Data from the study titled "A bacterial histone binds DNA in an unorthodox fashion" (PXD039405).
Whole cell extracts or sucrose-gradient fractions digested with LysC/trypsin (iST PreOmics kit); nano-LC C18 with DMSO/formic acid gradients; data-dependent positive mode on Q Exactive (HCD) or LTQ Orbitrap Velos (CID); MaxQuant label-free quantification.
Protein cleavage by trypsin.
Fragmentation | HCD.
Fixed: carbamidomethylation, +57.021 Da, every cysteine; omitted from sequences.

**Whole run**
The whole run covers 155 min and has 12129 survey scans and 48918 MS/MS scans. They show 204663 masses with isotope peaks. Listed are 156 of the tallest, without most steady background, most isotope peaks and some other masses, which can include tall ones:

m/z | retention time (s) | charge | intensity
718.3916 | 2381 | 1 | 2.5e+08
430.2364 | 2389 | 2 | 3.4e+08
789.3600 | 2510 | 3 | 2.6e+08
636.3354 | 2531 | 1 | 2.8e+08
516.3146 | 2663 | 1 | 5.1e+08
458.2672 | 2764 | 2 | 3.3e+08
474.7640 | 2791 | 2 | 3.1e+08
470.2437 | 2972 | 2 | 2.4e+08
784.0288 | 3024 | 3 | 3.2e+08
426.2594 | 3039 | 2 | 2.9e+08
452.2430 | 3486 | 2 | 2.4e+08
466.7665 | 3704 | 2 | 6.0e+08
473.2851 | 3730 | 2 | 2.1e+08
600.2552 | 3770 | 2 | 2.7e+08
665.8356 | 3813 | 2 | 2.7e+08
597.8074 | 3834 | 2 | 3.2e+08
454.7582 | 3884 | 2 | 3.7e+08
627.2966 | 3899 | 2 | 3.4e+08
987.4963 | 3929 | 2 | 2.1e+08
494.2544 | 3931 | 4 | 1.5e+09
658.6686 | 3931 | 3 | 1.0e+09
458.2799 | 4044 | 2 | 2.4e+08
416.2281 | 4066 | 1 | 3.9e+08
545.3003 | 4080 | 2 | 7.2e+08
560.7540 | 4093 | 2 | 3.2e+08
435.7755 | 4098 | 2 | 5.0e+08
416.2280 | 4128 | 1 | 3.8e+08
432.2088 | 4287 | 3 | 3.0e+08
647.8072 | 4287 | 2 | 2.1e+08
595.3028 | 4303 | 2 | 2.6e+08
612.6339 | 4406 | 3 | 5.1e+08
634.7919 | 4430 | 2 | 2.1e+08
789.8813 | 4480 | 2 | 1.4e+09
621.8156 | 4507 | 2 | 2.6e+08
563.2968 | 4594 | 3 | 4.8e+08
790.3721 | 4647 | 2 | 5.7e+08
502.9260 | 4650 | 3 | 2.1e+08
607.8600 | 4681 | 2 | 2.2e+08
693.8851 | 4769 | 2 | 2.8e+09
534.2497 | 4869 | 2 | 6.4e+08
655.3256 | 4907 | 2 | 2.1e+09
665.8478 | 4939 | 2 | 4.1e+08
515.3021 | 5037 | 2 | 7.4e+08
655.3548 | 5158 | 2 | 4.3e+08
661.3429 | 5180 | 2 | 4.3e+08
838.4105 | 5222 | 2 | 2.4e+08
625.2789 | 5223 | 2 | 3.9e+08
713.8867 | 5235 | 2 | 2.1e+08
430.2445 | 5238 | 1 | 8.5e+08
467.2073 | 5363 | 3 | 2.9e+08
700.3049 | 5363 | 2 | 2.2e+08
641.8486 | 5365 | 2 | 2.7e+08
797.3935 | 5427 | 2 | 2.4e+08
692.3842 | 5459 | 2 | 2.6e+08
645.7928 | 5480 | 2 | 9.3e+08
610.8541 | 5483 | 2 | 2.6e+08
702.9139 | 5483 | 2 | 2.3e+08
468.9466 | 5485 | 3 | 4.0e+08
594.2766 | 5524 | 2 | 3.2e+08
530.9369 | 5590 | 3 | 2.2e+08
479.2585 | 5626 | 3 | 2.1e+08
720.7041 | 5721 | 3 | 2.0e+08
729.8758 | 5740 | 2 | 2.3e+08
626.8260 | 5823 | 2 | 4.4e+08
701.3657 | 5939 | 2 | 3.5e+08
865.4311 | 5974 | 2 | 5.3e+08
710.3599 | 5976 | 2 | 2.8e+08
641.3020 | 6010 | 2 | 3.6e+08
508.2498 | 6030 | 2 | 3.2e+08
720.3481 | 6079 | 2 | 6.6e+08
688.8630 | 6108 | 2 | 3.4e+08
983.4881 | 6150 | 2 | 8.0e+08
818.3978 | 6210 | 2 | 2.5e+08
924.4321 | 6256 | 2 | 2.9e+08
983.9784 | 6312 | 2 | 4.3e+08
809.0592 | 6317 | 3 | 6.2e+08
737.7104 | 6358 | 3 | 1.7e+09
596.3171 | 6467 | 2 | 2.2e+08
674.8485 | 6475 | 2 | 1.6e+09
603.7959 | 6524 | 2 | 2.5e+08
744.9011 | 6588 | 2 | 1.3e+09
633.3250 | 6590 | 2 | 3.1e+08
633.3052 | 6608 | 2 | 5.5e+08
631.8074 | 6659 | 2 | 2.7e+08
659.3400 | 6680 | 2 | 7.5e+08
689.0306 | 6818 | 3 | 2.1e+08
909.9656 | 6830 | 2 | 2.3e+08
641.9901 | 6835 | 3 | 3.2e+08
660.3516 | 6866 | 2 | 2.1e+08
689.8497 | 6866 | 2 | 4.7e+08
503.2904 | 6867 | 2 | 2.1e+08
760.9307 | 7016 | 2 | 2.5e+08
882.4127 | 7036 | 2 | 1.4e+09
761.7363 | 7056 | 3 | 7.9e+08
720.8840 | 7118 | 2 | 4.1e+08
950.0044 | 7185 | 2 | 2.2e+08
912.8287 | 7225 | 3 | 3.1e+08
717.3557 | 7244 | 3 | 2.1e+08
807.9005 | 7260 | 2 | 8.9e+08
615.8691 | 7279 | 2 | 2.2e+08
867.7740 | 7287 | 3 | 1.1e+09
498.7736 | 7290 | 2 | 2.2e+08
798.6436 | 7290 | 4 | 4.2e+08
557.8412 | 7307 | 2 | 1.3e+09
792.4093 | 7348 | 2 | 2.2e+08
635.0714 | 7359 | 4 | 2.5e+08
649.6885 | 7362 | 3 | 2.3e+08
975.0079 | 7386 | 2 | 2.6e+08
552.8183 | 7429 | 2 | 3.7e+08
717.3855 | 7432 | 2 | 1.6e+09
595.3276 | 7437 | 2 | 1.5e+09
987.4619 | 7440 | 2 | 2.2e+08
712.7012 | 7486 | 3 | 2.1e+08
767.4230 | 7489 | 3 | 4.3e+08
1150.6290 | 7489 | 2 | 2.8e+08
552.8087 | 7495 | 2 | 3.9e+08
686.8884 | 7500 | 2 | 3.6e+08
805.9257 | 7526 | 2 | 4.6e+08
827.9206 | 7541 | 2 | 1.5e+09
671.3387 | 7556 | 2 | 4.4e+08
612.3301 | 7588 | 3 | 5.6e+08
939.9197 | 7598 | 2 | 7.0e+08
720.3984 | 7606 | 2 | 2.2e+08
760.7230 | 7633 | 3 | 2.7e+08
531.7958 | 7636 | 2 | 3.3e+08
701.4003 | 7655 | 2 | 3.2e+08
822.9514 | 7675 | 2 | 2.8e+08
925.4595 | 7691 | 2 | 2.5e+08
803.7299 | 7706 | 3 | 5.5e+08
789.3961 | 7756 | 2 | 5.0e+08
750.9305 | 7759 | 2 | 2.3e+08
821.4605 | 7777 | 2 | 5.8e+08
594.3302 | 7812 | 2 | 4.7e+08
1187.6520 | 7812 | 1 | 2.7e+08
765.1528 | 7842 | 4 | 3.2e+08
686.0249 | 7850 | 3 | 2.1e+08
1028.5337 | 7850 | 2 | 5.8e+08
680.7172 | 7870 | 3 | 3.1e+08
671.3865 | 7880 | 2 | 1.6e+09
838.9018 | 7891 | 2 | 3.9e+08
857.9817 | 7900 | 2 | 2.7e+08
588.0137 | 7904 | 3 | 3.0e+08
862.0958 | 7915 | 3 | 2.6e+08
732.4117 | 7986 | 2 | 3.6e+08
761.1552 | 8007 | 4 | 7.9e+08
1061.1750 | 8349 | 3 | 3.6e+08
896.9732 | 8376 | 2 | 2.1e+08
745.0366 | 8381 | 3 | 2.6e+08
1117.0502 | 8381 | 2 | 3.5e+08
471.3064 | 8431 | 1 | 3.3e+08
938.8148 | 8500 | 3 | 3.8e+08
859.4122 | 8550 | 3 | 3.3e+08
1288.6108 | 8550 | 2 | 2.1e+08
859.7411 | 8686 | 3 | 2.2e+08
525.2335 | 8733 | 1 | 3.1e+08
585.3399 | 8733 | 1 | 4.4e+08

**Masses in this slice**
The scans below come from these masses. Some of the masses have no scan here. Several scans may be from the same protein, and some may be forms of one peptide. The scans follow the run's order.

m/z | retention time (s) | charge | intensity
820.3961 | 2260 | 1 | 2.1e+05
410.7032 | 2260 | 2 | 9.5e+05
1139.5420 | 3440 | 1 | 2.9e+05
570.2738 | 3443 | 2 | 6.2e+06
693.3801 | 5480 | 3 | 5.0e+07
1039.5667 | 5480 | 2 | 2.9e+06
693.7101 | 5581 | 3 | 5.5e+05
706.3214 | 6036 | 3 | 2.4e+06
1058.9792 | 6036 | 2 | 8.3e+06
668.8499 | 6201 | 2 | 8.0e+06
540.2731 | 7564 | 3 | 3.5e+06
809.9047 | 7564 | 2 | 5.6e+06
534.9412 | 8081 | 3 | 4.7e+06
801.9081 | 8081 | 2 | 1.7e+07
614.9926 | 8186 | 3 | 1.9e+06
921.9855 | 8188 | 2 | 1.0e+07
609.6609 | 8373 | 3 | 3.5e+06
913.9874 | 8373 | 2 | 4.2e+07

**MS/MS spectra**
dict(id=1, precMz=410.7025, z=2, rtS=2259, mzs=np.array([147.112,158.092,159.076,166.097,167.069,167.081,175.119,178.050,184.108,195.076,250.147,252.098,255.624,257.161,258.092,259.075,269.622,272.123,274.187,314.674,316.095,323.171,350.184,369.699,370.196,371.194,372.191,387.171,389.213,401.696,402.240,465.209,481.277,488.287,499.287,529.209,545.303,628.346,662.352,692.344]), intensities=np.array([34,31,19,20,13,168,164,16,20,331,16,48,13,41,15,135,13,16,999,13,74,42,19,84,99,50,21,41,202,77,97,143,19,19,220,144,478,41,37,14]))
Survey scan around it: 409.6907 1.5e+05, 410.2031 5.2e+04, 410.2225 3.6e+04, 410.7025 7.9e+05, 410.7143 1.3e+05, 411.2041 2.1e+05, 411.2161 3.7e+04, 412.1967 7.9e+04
Candidates:
1. QM[Oxidation]GVDVR (99%)
From: Translation initiation factor IF-2 (infB, Q6MMS6)
Interpreted peaks: 158.092 -> y(1)-17 | 175.119 -> y(1) | 257.161 -> y(2)-17 | 258.092 -> b(2)-18 | 259.075 -> b(2)-17 | 272.123 -> int GVD | 274.187 -> y(2) | 316.095 -> b(3)-17 | 371.194 -> int GVDV | 372.191 -> y(3)-17 | 389.213 -> y(3) | 401.696 -> precursor-18(2+) | 488.287 -> y(4) | 529.209 -> b(5)-18 | 545.303 -> y(5) | 692.344 -> y(6)

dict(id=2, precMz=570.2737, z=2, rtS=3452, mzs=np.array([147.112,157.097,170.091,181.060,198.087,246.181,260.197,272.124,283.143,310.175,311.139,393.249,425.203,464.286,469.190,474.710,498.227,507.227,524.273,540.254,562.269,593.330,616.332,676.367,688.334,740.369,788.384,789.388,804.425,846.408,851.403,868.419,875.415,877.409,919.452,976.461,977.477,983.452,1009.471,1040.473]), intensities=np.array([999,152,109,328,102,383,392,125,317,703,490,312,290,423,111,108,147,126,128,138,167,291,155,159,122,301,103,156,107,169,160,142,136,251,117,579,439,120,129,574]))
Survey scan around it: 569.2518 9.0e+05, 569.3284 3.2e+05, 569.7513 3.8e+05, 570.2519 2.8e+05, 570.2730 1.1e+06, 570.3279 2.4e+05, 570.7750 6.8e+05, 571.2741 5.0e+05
Candidates:
1. VGDQM[Oxidation]EAFVK (99%)
From: Translation initiation factor IF-2 (infB, Q6MMS6)
Interpreted peaks: 147.112 -> y(1) | 157.097 -> b(2) | 246.181 -> y(2) | 272.124 -> b(3) | 393.249 -> y(3) | 464.286 -> y(4) | 593.330 -> y(5) | 676.367 -> y(6)-64 | 740.369 -> y(6) | 804.425 -> y(7)-64 | 851.403 -> y(7)-17 | 868.419 -> y(7) | 919.452 -> y(8)-64 | 983.452 -> y(8) | 1040.473 -> y(9)
Looks chimeric with: NM[Oxidation]STYVDYK, 2+, precursor 568.75. Ions: 310.175 -> y(2) | 425.203 -> y(3) | 524.273 -> y(4) | 788.384 -> y(6) | 875.415 -> y(7)

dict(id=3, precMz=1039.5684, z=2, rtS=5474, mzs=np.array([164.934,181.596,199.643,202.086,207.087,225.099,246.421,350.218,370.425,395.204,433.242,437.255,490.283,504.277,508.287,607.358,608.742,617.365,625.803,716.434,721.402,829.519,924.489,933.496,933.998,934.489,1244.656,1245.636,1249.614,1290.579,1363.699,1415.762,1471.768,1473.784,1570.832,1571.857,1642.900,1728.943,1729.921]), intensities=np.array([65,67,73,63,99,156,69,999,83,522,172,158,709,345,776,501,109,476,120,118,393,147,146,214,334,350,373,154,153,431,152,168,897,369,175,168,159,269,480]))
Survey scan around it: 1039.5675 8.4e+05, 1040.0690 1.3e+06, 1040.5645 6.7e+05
Candidates:
1. VIHSAVGGINEGDIVLANTAK (99%)
From: Translation initiation factor IF-2 (infB, Q6MMS6)
Interpreted peaks: 207.087 -> int HS-18 | 225.099 -> int HS | 350.218 -> b(3) | 395.204 -> int HSAV | 433.242 -> y(4) | 437.255 -> b(4) | 490.283 -> b(5)-18 | 504.277 -> y(5) | 508.287 -> b(5) | 607.358 -> b(6) | 617.365 -> y(6) | 716.434 -> y(7) | 721.402 -> b(8) | 829.519 -> y(8) | 924.489 -> y(19)-18(2+) | 933.496 -> y(19)(2+) | 933.998 -> y(19)(2+) iso1 | 1244.656 -> y(12) | 1249.614 -> b(13) | 1471.768 -> y(15) | 1570.832 -> y(16) | 1728.943 -> y(18)

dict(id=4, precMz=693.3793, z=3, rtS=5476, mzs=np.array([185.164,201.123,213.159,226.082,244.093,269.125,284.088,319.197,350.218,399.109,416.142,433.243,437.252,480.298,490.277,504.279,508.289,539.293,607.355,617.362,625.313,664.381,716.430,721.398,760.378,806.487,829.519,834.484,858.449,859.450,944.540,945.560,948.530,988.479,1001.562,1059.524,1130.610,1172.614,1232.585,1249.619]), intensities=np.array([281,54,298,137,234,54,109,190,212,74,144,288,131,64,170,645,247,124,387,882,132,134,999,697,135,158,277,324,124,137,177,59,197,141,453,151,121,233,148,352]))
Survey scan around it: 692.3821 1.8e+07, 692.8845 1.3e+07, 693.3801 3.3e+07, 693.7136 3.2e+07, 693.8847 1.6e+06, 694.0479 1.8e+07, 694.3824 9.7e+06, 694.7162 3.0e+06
Same neutral mass as scan 3, in a different charge state and at about the same time. Shared peaks include scan 3's b(6), b(8), b(13), y(4), y(5), y(6), y(7) and y(8).
Candidates:
1. VIHSAVGGINEGDIVLANTAK (99%)
From: Translation initiation factor IF-2 (infB, Q6MMS6)
Interpreted peaks: 185.164 -> a(2) | 201.123 -> y(2)-17 | 213.159 -> b(2) | 226.082 -> int NE-18 | 244.093 -> int NE | 319.197 -> y(3) | 350.218 -> b(3) | 416.142 -> int NEGD | 433.243 -> y(4) | 437.252 -> b(4) | 490.277 -> b(5)-18 | 504.279 -> y(5) | 508.289 -> b(5) | 539.293 -> b(11)(2+) | 607.355 -> b(6) | 617.362 -> y(6) | 625.313 -> b(13)(2+) | 664.381 -> b(7) | 716.430 -> y(7) | 721.398 -> b(8) | 806.487 -> a(9) | 829.519 -> y(8) | 834.484 -> b(9) | 944.540 -> y(9) | 948.530 -> b(10) | 1001.562 -> y(10) | 1130.610 -> y(11) | 1232.585 -> b(13)-17 | 1249.619 -> b(13)

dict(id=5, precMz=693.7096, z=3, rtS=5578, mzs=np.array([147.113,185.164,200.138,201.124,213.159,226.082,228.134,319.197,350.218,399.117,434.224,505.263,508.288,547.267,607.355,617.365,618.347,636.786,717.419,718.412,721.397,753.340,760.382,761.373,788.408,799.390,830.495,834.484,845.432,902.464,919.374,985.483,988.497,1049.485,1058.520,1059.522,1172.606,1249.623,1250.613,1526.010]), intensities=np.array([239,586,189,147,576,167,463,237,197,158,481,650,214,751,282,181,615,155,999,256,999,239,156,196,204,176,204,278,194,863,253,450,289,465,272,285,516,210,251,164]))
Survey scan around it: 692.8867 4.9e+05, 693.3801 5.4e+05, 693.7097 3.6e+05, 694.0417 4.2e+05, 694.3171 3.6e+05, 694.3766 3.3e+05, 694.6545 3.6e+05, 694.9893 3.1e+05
Relative to scan 3, this peptide measures about 0.98 Da heavier. Recurring here: scan 3's b(3), b(5), b(6), b(8) and b(13). Shifted by that mass: scan 3's y(4) to 434.224, y(5) to 505.263, y(6) to 618.347, y(7) to 717.419, y(8) to 830.495.
Candidates:
1. VIHSAVGGINEGDIVLAN[Deamidated]TAK (99%)
From: Translation initiation factor IF-2 (infB, Q6MMS6)
Interpreted peaks: 147.113 -> y(1) | 185.164 -> a(2) | 200.138 -> y(2)-18 | 201.124 -> y(2)-17 | 213.159 -> b(2) | 228.134 -> int IN | 319.197 -> y(3) | 350.218 -> b(3) | 434.224 -> y(4) | 505.263 -> y(5) | 508.288 -> b(5) | 607.355 -> b(6) | 618.347 -> y(6) | 717.419 -> y(7) | 721.397 -> b(8) | 830.495 -> y(8) | 834.484 -> b(9) | 1249.623 -> b(13)

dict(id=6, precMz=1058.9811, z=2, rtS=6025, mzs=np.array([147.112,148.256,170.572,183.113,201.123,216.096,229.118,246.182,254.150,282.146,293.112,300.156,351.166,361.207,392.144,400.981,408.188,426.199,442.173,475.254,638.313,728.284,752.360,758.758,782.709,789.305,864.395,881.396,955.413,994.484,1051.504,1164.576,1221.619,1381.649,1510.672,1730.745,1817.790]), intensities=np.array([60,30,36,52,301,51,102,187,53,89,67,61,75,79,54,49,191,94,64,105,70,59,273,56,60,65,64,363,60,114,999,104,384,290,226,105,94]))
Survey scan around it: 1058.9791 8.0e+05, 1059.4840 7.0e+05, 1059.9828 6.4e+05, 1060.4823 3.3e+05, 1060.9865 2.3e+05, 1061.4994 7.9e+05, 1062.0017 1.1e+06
Candidates:
1. EVASGYECGIGIENYNDVK (99%)
From: Translation initiation factor IF-2 (infB, Q6MMS6)
Interpreted peaks: 147.112 -> y(1) | 201.123 -> a(2) | 216.096 -> int ASG | 229.118 -> b(2) | 246.182 -> y(2) | 282.146 -> b(3)-18 | 293.112 -> int YE | 300.156 -> b(3) | 361.207 -> y(3) | 426.199 -> b(5)-18 | 475.254 -> y(4) | 638.313 -> y(5) | 752.360 -> y(6) | 881.396 -> y(7) | 994.484 -> y(8) | 1051.504 -> y(9) | 1164.576 -> y(10) | 1221.619 -> y(11) | 1381.649 -> y(12) | 1510.672 -> y(13) | 1730.745 -> y(15) | 1817.790 -> y(16)

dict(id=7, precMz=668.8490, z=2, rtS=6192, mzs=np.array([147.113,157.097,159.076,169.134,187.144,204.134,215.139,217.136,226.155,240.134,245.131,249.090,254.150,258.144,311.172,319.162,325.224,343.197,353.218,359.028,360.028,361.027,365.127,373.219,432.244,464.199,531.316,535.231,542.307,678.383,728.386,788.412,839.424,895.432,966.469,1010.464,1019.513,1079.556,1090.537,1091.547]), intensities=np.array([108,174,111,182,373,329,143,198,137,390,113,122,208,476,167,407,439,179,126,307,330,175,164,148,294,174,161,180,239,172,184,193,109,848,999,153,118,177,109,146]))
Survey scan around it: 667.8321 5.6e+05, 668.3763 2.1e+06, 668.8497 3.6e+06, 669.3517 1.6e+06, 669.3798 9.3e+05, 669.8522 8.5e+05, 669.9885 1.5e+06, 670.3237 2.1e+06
Candidates:
1. VGTIAGCFVIDGK (99%)
From: Translation initiation factor IF-2 (infB, Q6MMS6)
Interpreted peaks: 147.113 -> y(1) | 157.097 -> b(2) | 159.076 -> int GT | 187.144 -> int TI-28 | 204.134 -> y(2) | 215.139 -> int TI | 240.134 -> b(3)-18 | 258.144 -> b(3) | 319.162 -> y(3) | 343.197 -> int GTIA | 353.218 -> b(4)-18 | 365.127 -> int GCF | 432.244 -> y(4) | 464.199 -> int GCFV | 531.316 -> y(5) | 678.383 -> y(6) | 895.432 -> y(8) | 966.469 -> y(9) | 1079.556 -> y(10)

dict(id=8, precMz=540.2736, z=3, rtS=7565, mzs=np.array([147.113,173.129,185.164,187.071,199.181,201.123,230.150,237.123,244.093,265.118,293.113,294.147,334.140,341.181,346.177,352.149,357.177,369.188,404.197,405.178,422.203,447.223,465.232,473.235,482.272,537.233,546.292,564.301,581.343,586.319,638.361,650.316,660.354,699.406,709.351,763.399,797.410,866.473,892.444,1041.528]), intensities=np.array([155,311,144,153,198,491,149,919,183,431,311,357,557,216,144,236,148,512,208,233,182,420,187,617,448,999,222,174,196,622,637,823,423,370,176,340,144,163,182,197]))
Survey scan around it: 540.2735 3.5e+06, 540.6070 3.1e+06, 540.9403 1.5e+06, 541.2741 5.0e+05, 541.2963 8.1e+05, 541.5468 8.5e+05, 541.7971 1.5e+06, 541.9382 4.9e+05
Candidates:
1. TYSIVYELIDQM[Oxidation]K (99%)
From: Translation initiation factor IF-2 (infB, Q6MMS6)
Interpreted peaks: 147.113 -> y(1) | 173.129 -> int SI-28 | 201.123 -> int SI | 230.150 -> y(2)-64 | 237.123 -> a(2) | 244.093 -> int DQ | 265.118 -> b(2) | 293.113 -> int YE | 294.147 -> y(2) | 334.140 -> b(3)-18 | 352.149 -> b(3) | 357.177 -> int IDQ | 404.197 -> y(3)-18 | 405.178 -> y(3)-17 | 422.203 -> y(3) | 447.223 -> b(4)-18 | 465.232 -> b(4) | 473.235 -> y(4)-64 | 537.233 -> y(4) | 546.292 -> b(5)-18 | 564.301 -> b(5) | 586.319 -> y(5)-64 | 650.316 -> y(5) | 699.406 -> y(6)-64 | 709.351 -> b(6)-18 | 763.399 -> y(6) | 892.444 -> y(7)

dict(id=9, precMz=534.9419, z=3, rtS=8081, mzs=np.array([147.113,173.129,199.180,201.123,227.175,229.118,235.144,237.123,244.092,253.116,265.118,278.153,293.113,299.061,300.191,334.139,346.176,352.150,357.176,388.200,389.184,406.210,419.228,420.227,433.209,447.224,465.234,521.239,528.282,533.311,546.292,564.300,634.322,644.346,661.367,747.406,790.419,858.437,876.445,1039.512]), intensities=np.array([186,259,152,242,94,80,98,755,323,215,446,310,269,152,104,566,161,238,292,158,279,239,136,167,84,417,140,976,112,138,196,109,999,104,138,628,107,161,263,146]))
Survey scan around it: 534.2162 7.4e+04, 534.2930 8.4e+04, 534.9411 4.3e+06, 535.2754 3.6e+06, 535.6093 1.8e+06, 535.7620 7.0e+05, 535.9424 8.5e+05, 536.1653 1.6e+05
Against scan 8, the neutral mass is about 16.00 Da lighter. The peaks in common include scan 8's b(2), b(3), b(4), b(5) and y(1). Moved by the same mass: that scan's y(2) to 278.153, y(3) to 406.210, y(4) to 521.239, y(5) to 634.322, y(6) to 747.406.
Candidates:
1. TYSIVYELIDQMK (99%)
From: Translation initiation factor IF-2 (infB, Q6MMS6)
Interpreted peaks: 147.113 -> y(1) | 173.129 -> int SI-28 | 199.180 -> int LI-28 | 201.123 -> int SI | 227.175 -> int LI | 229.118 -> int ID | 237.123 -> a(2) | 244.092 -> int DQ | 265.118 -> b(2) | 278.153 -> y(2) | 293.113 -> int YE | 300.191 -> int SIV | 334.139 -> b(3)-18 | 352.150 -> b(3) | 357.176 -> int IDQ | 388.200 -> y(3)-18 | 389.184 -> y(3)-17 | 406.210 -> y(3) | 447.224 -> b(4)-18 | 465.234 -> b(4) | 521.239 -> y(4) | 546.292 -> b(5)-18 | 564.300 -> b(5) | 634.322 -> y(5) | 747.406 -> y(6) | 858.437 -> y(7)-18 | 876.445 -> y(7) | 1039.512 -> y(8)

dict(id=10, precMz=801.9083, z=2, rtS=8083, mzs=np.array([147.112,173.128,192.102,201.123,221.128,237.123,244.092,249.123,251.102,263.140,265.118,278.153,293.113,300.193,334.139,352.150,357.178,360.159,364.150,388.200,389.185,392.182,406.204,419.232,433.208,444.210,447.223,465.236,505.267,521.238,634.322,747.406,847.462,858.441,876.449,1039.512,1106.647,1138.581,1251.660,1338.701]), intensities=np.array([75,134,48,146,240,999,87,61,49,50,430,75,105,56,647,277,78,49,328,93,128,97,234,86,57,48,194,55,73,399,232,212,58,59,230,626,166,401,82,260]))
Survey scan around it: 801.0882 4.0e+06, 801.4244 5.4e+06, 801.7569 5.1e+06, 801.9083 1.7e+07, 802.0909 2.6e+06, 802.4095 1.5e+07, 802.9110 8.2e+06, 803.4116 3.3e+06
The same neutral mass as scan 9, at another charge and at about the same time. Recurring here: that scan's b(4), y(1), y(2), y(4), y(5), y(6), y(7) and y(8).
Candidates:
1. TYSIVYELIDQMK (99%)
From: Translation initiation factor IF-2 (infB, Q6MMS6)
Interpreted peaks: 147.112 -> y(1) | 173.128 -> int SI-28 | 201.123 -> int SI | 237.123 -> a(2) | 244.092 -> int DQ | 251.102 -> int YS | 263.140 -> int VY | 265.118 -> b(2) | 278.153 -> y(2) | 293.113 -> int YE | 300.193 -> int SIV | 334.139 -> b(3)-18 | 352.150 -> b(3) | 357.178 -> int IDQ | 388.200 -> y(3)-18 | 389.185 -> y(3)-17 | 392.182 -> int VYE | 447.223 -> b(4)-18 | 465.236 -> b(4) | 505.267 -> int IVYE | 521.238 -> y(4) | 634.322 -> y(5) | 747.406 -> y(6) | 858.441 -> y(7)-18 | 876.449 -> y(7) | 1039.512 -> y(8) | 1138.581 -> y(9) | 1251.660 -> y(10) | 1338.701 -> y(11)

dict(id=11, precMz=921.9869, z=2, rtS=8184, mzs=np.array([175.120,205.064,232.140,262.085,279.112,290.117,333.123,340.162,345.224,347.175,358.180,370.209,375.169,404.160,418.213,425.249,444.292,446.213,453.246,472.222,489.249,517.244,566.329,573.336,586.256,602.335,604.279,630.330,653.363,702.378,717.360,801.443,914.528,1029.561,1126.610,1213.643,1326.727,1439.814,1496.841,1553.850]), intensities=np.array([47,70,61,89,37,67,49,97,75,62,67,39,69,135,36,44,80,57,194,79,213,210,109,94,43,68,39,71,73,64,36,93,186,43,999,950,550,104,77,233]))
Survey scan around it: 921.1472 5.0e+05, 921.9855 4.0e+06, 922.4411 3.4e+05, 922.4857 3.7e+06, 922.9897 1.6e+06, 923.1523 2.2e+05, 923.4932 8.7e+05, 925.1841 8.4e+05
Candidates:
1. AAM[Oxidation]GGLLSPDIVEEVLGR (99%)
From: Translation initiation factor IF-2 (infB, Q6MMS6)
Interpreted peaks: 175.120 -> y(1) | 205.064 -> int M[Oxidation]G | 232.140 -> y(2) | 262.085 -> int M[Oxidation]GG | 290.117 -> b(3) | 333.123 -> int AM[Oxidation]GG | 340.162 -> b(5)-64 | 345.224 -> y(3) | 375.169 -> int M[Oxidation]GGL | 404.160 -> b(5) | 444.292 -> y(4) | 453.246 -> b(6)-64 | 489.249 -> a(6) | 517.244 -> b(6) | 566.329 -> b(7)-64 | 573.336 -> y(5) | 602.335 -> a(7) | 630.330 -> b(7) | 653.363 -> b(8)-64 | 702.378 -> y(6) | 717.360 -> b(8) | 801.443 -> y(7) | 914.528 -> y(8) | 1029.561 -> y(9) | 1126.610 -> y(10) | 1213.643 -> y(11) | 1326.727 -> y(12) | 1439.814 -> y(13) | 1496.841 -> y(14) | 1553.850 -> y(15)

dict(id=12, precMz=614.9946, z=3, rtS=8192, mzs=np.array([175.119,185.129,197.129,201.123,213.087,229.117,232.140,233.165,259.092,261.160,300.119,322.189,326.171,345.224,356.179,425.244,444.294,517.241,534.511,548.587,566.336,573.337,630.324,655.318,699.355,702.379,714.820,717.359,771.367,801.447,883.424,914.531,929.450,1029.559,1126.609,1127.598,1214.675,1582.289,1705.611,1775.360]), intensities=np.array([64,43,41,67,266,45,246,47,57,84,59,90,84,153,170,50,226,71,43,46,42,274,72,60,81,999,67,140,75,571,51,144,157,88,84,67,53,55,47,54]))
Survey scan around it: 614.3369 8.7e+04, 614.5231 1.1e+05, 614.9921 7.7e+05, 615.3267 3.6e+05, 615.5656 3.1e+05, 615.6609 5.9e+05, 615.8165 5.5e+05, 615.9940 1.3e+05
The same neutral mass as scan 11, at another charge and at about the same time. The peaks in common include that scan's y(3), y(4), y(5), y(6), y(7), y(8), y(9) and y(10).
Candidates:
1. AAM[Oxidation]GGLLSPDIVEEVLGR (99%)
From: Translation initiation factor IF-2 (infB, Q6MMS6)
Interpreted peaks: 175.119 -> y(1) | 201.123 -> int LS | 213.087 -> int PD | 229.117 -> int DI | 232.140 -> y(2) | 259.092 -> int EE | 300.119 -> int SPD | 326.171 -> int PDI | 345.224 -> y(3) | 444.294 -> y(4) | 517.241 -> b(6) | 573.337 -> y(5) | 630.324 -> b(7) | 699.355 -> b(8)-18 | 702.379 -> y(6) | 717.359 -> b(8) | 801.447 -> y(7) | 914.531 -> y(8) | 929.450 -> b(10) | 1029.559 -> y(9) | 1126.609 -> y(10)

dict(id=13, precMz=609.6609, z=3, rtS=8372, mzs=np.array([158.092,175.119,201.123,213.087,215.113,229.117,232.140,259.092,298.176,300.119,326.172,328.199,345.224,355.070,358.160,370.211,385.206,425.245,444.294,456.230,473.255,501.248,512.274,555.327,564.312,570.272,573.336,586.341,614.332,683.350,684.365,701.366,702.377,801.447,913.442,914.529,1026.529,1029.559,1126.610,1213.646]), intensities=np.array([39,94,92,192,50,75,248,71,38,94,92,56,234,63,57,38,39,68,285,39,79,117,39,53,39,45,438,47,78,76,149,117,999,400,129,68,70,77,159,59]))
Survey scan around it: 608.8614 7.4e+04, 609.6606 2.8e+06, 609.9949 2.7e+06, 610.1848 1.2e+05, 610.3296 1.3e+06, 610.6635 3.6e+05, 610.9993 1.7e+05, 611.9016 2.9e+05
Compared with scan 11, the neutral mass is about 16.00 Da lighter. Recurring here: scan 11's y(4), y(5), y(6), y(7), y(8), y(9), y(10) and y(11). Shifted by that mass: scan 11's b(6) to 501.248, b(7) to 614.332, b(8) to 701.366.
Candidates:
1. AAMGGLLSPDIVEEVLGR (99%)
From: Translation initiation factor IF-2 (infB, Q6MMS6)
Interpreted peaks: 158.092 -> y(1)-17 | 175.119 -> y(1) | 201.123 -> int LS | 213.087 -> int PD | 215.113 -> y(2)-17 | 229.117 -> int DI | 232.140 -> y(2) | 259.092 -> int EE | 298.176 -> int LSP | 300.119 -> int SPD | 326.172 -> int PDI | 328.199 -> y(3)-17 | 345.224 -> y(3) | 358.160 -> int VEE | 444.294 -> y(4) | 473.255 -> a(6) | 501.248 -> b(6) | 555.327 -> y(5)-18 | 573.336 -> y(5) | 586.341 -> a(7) | 614.332 -> b(7) | 683.350 -> b(8)-18 | 684.365 -> y(6)-18 | 701.366 -> b(8) | 702.377 -> y(6) | 801.447 -> y(7) | 913.442 -> b(10) | 914.529 -> y(8) | 1026.529 -> b(11) | 1029.559 -> y(9) | 1126.610 -> y(10) | 1213.646 -> y(11)

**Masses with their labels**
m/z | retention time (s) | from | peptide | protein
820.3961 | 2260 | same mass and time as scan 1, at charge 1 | QM[Oxidation]GVDVR | infB
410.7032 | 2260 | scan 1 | QM[Oxidation]GVDVR | infB
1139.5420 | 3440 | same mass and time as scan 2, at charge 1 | VGDQM[Oxidation]EAFVK | infB
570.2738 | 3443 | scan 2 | VGDQM[Oxidation]EAFVK | infB
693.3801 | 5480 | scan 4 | VIHSAVGGINEGDIVLANTAK | infB
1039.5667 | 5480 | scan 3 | VIHSAVGGINEGDIVLANTAK | infB
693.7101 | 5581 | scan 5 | VIHSAVGGINEGDIVLAN[Deamidated]TAK | infB
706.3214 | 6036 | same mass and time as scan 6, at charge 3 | EVASGYECGIGIENYNDVK | infB
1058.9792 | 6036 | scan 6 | EVASGYECGIGIENYNDVK | infB
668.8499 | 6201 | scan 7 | VGTIAGCFVIDGK | infB
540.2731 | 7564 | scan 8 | TYSIVYELIDQM[Oxidation]K | infB
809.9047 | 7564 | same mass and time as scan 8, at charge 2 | TYSIVYELIDQM[Oxidation]K | infB
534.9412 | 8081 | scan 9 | TYSIVYELIDQMK | infB
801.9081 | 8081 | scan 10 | TYSIVYELIDQMK | infB
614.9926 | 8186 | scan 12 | AAM[Oxidation]GGLLSPDIVEEVLGR | infB
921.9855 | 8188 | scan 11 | AAM[Oxidation]GGLLSPDIVEEVLGR | infB
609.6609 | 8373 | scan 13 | AAMGGLLSPDIVEEVLGR | infB
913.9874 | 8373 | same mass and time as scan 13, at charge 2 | AAMGGLLSPDIVEEVLGR | infB

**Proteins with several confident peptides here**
- Scans 1, 2, 3, 4, 5, 6, 7, 8, 9, 10, 11, 12 and 13: 7 peptides of Translation initiation factor IF-2 (infB, Q6MMS6). These scans cover residues 801-821, 841-878, 890-902 and 935-963 of its 975 residues.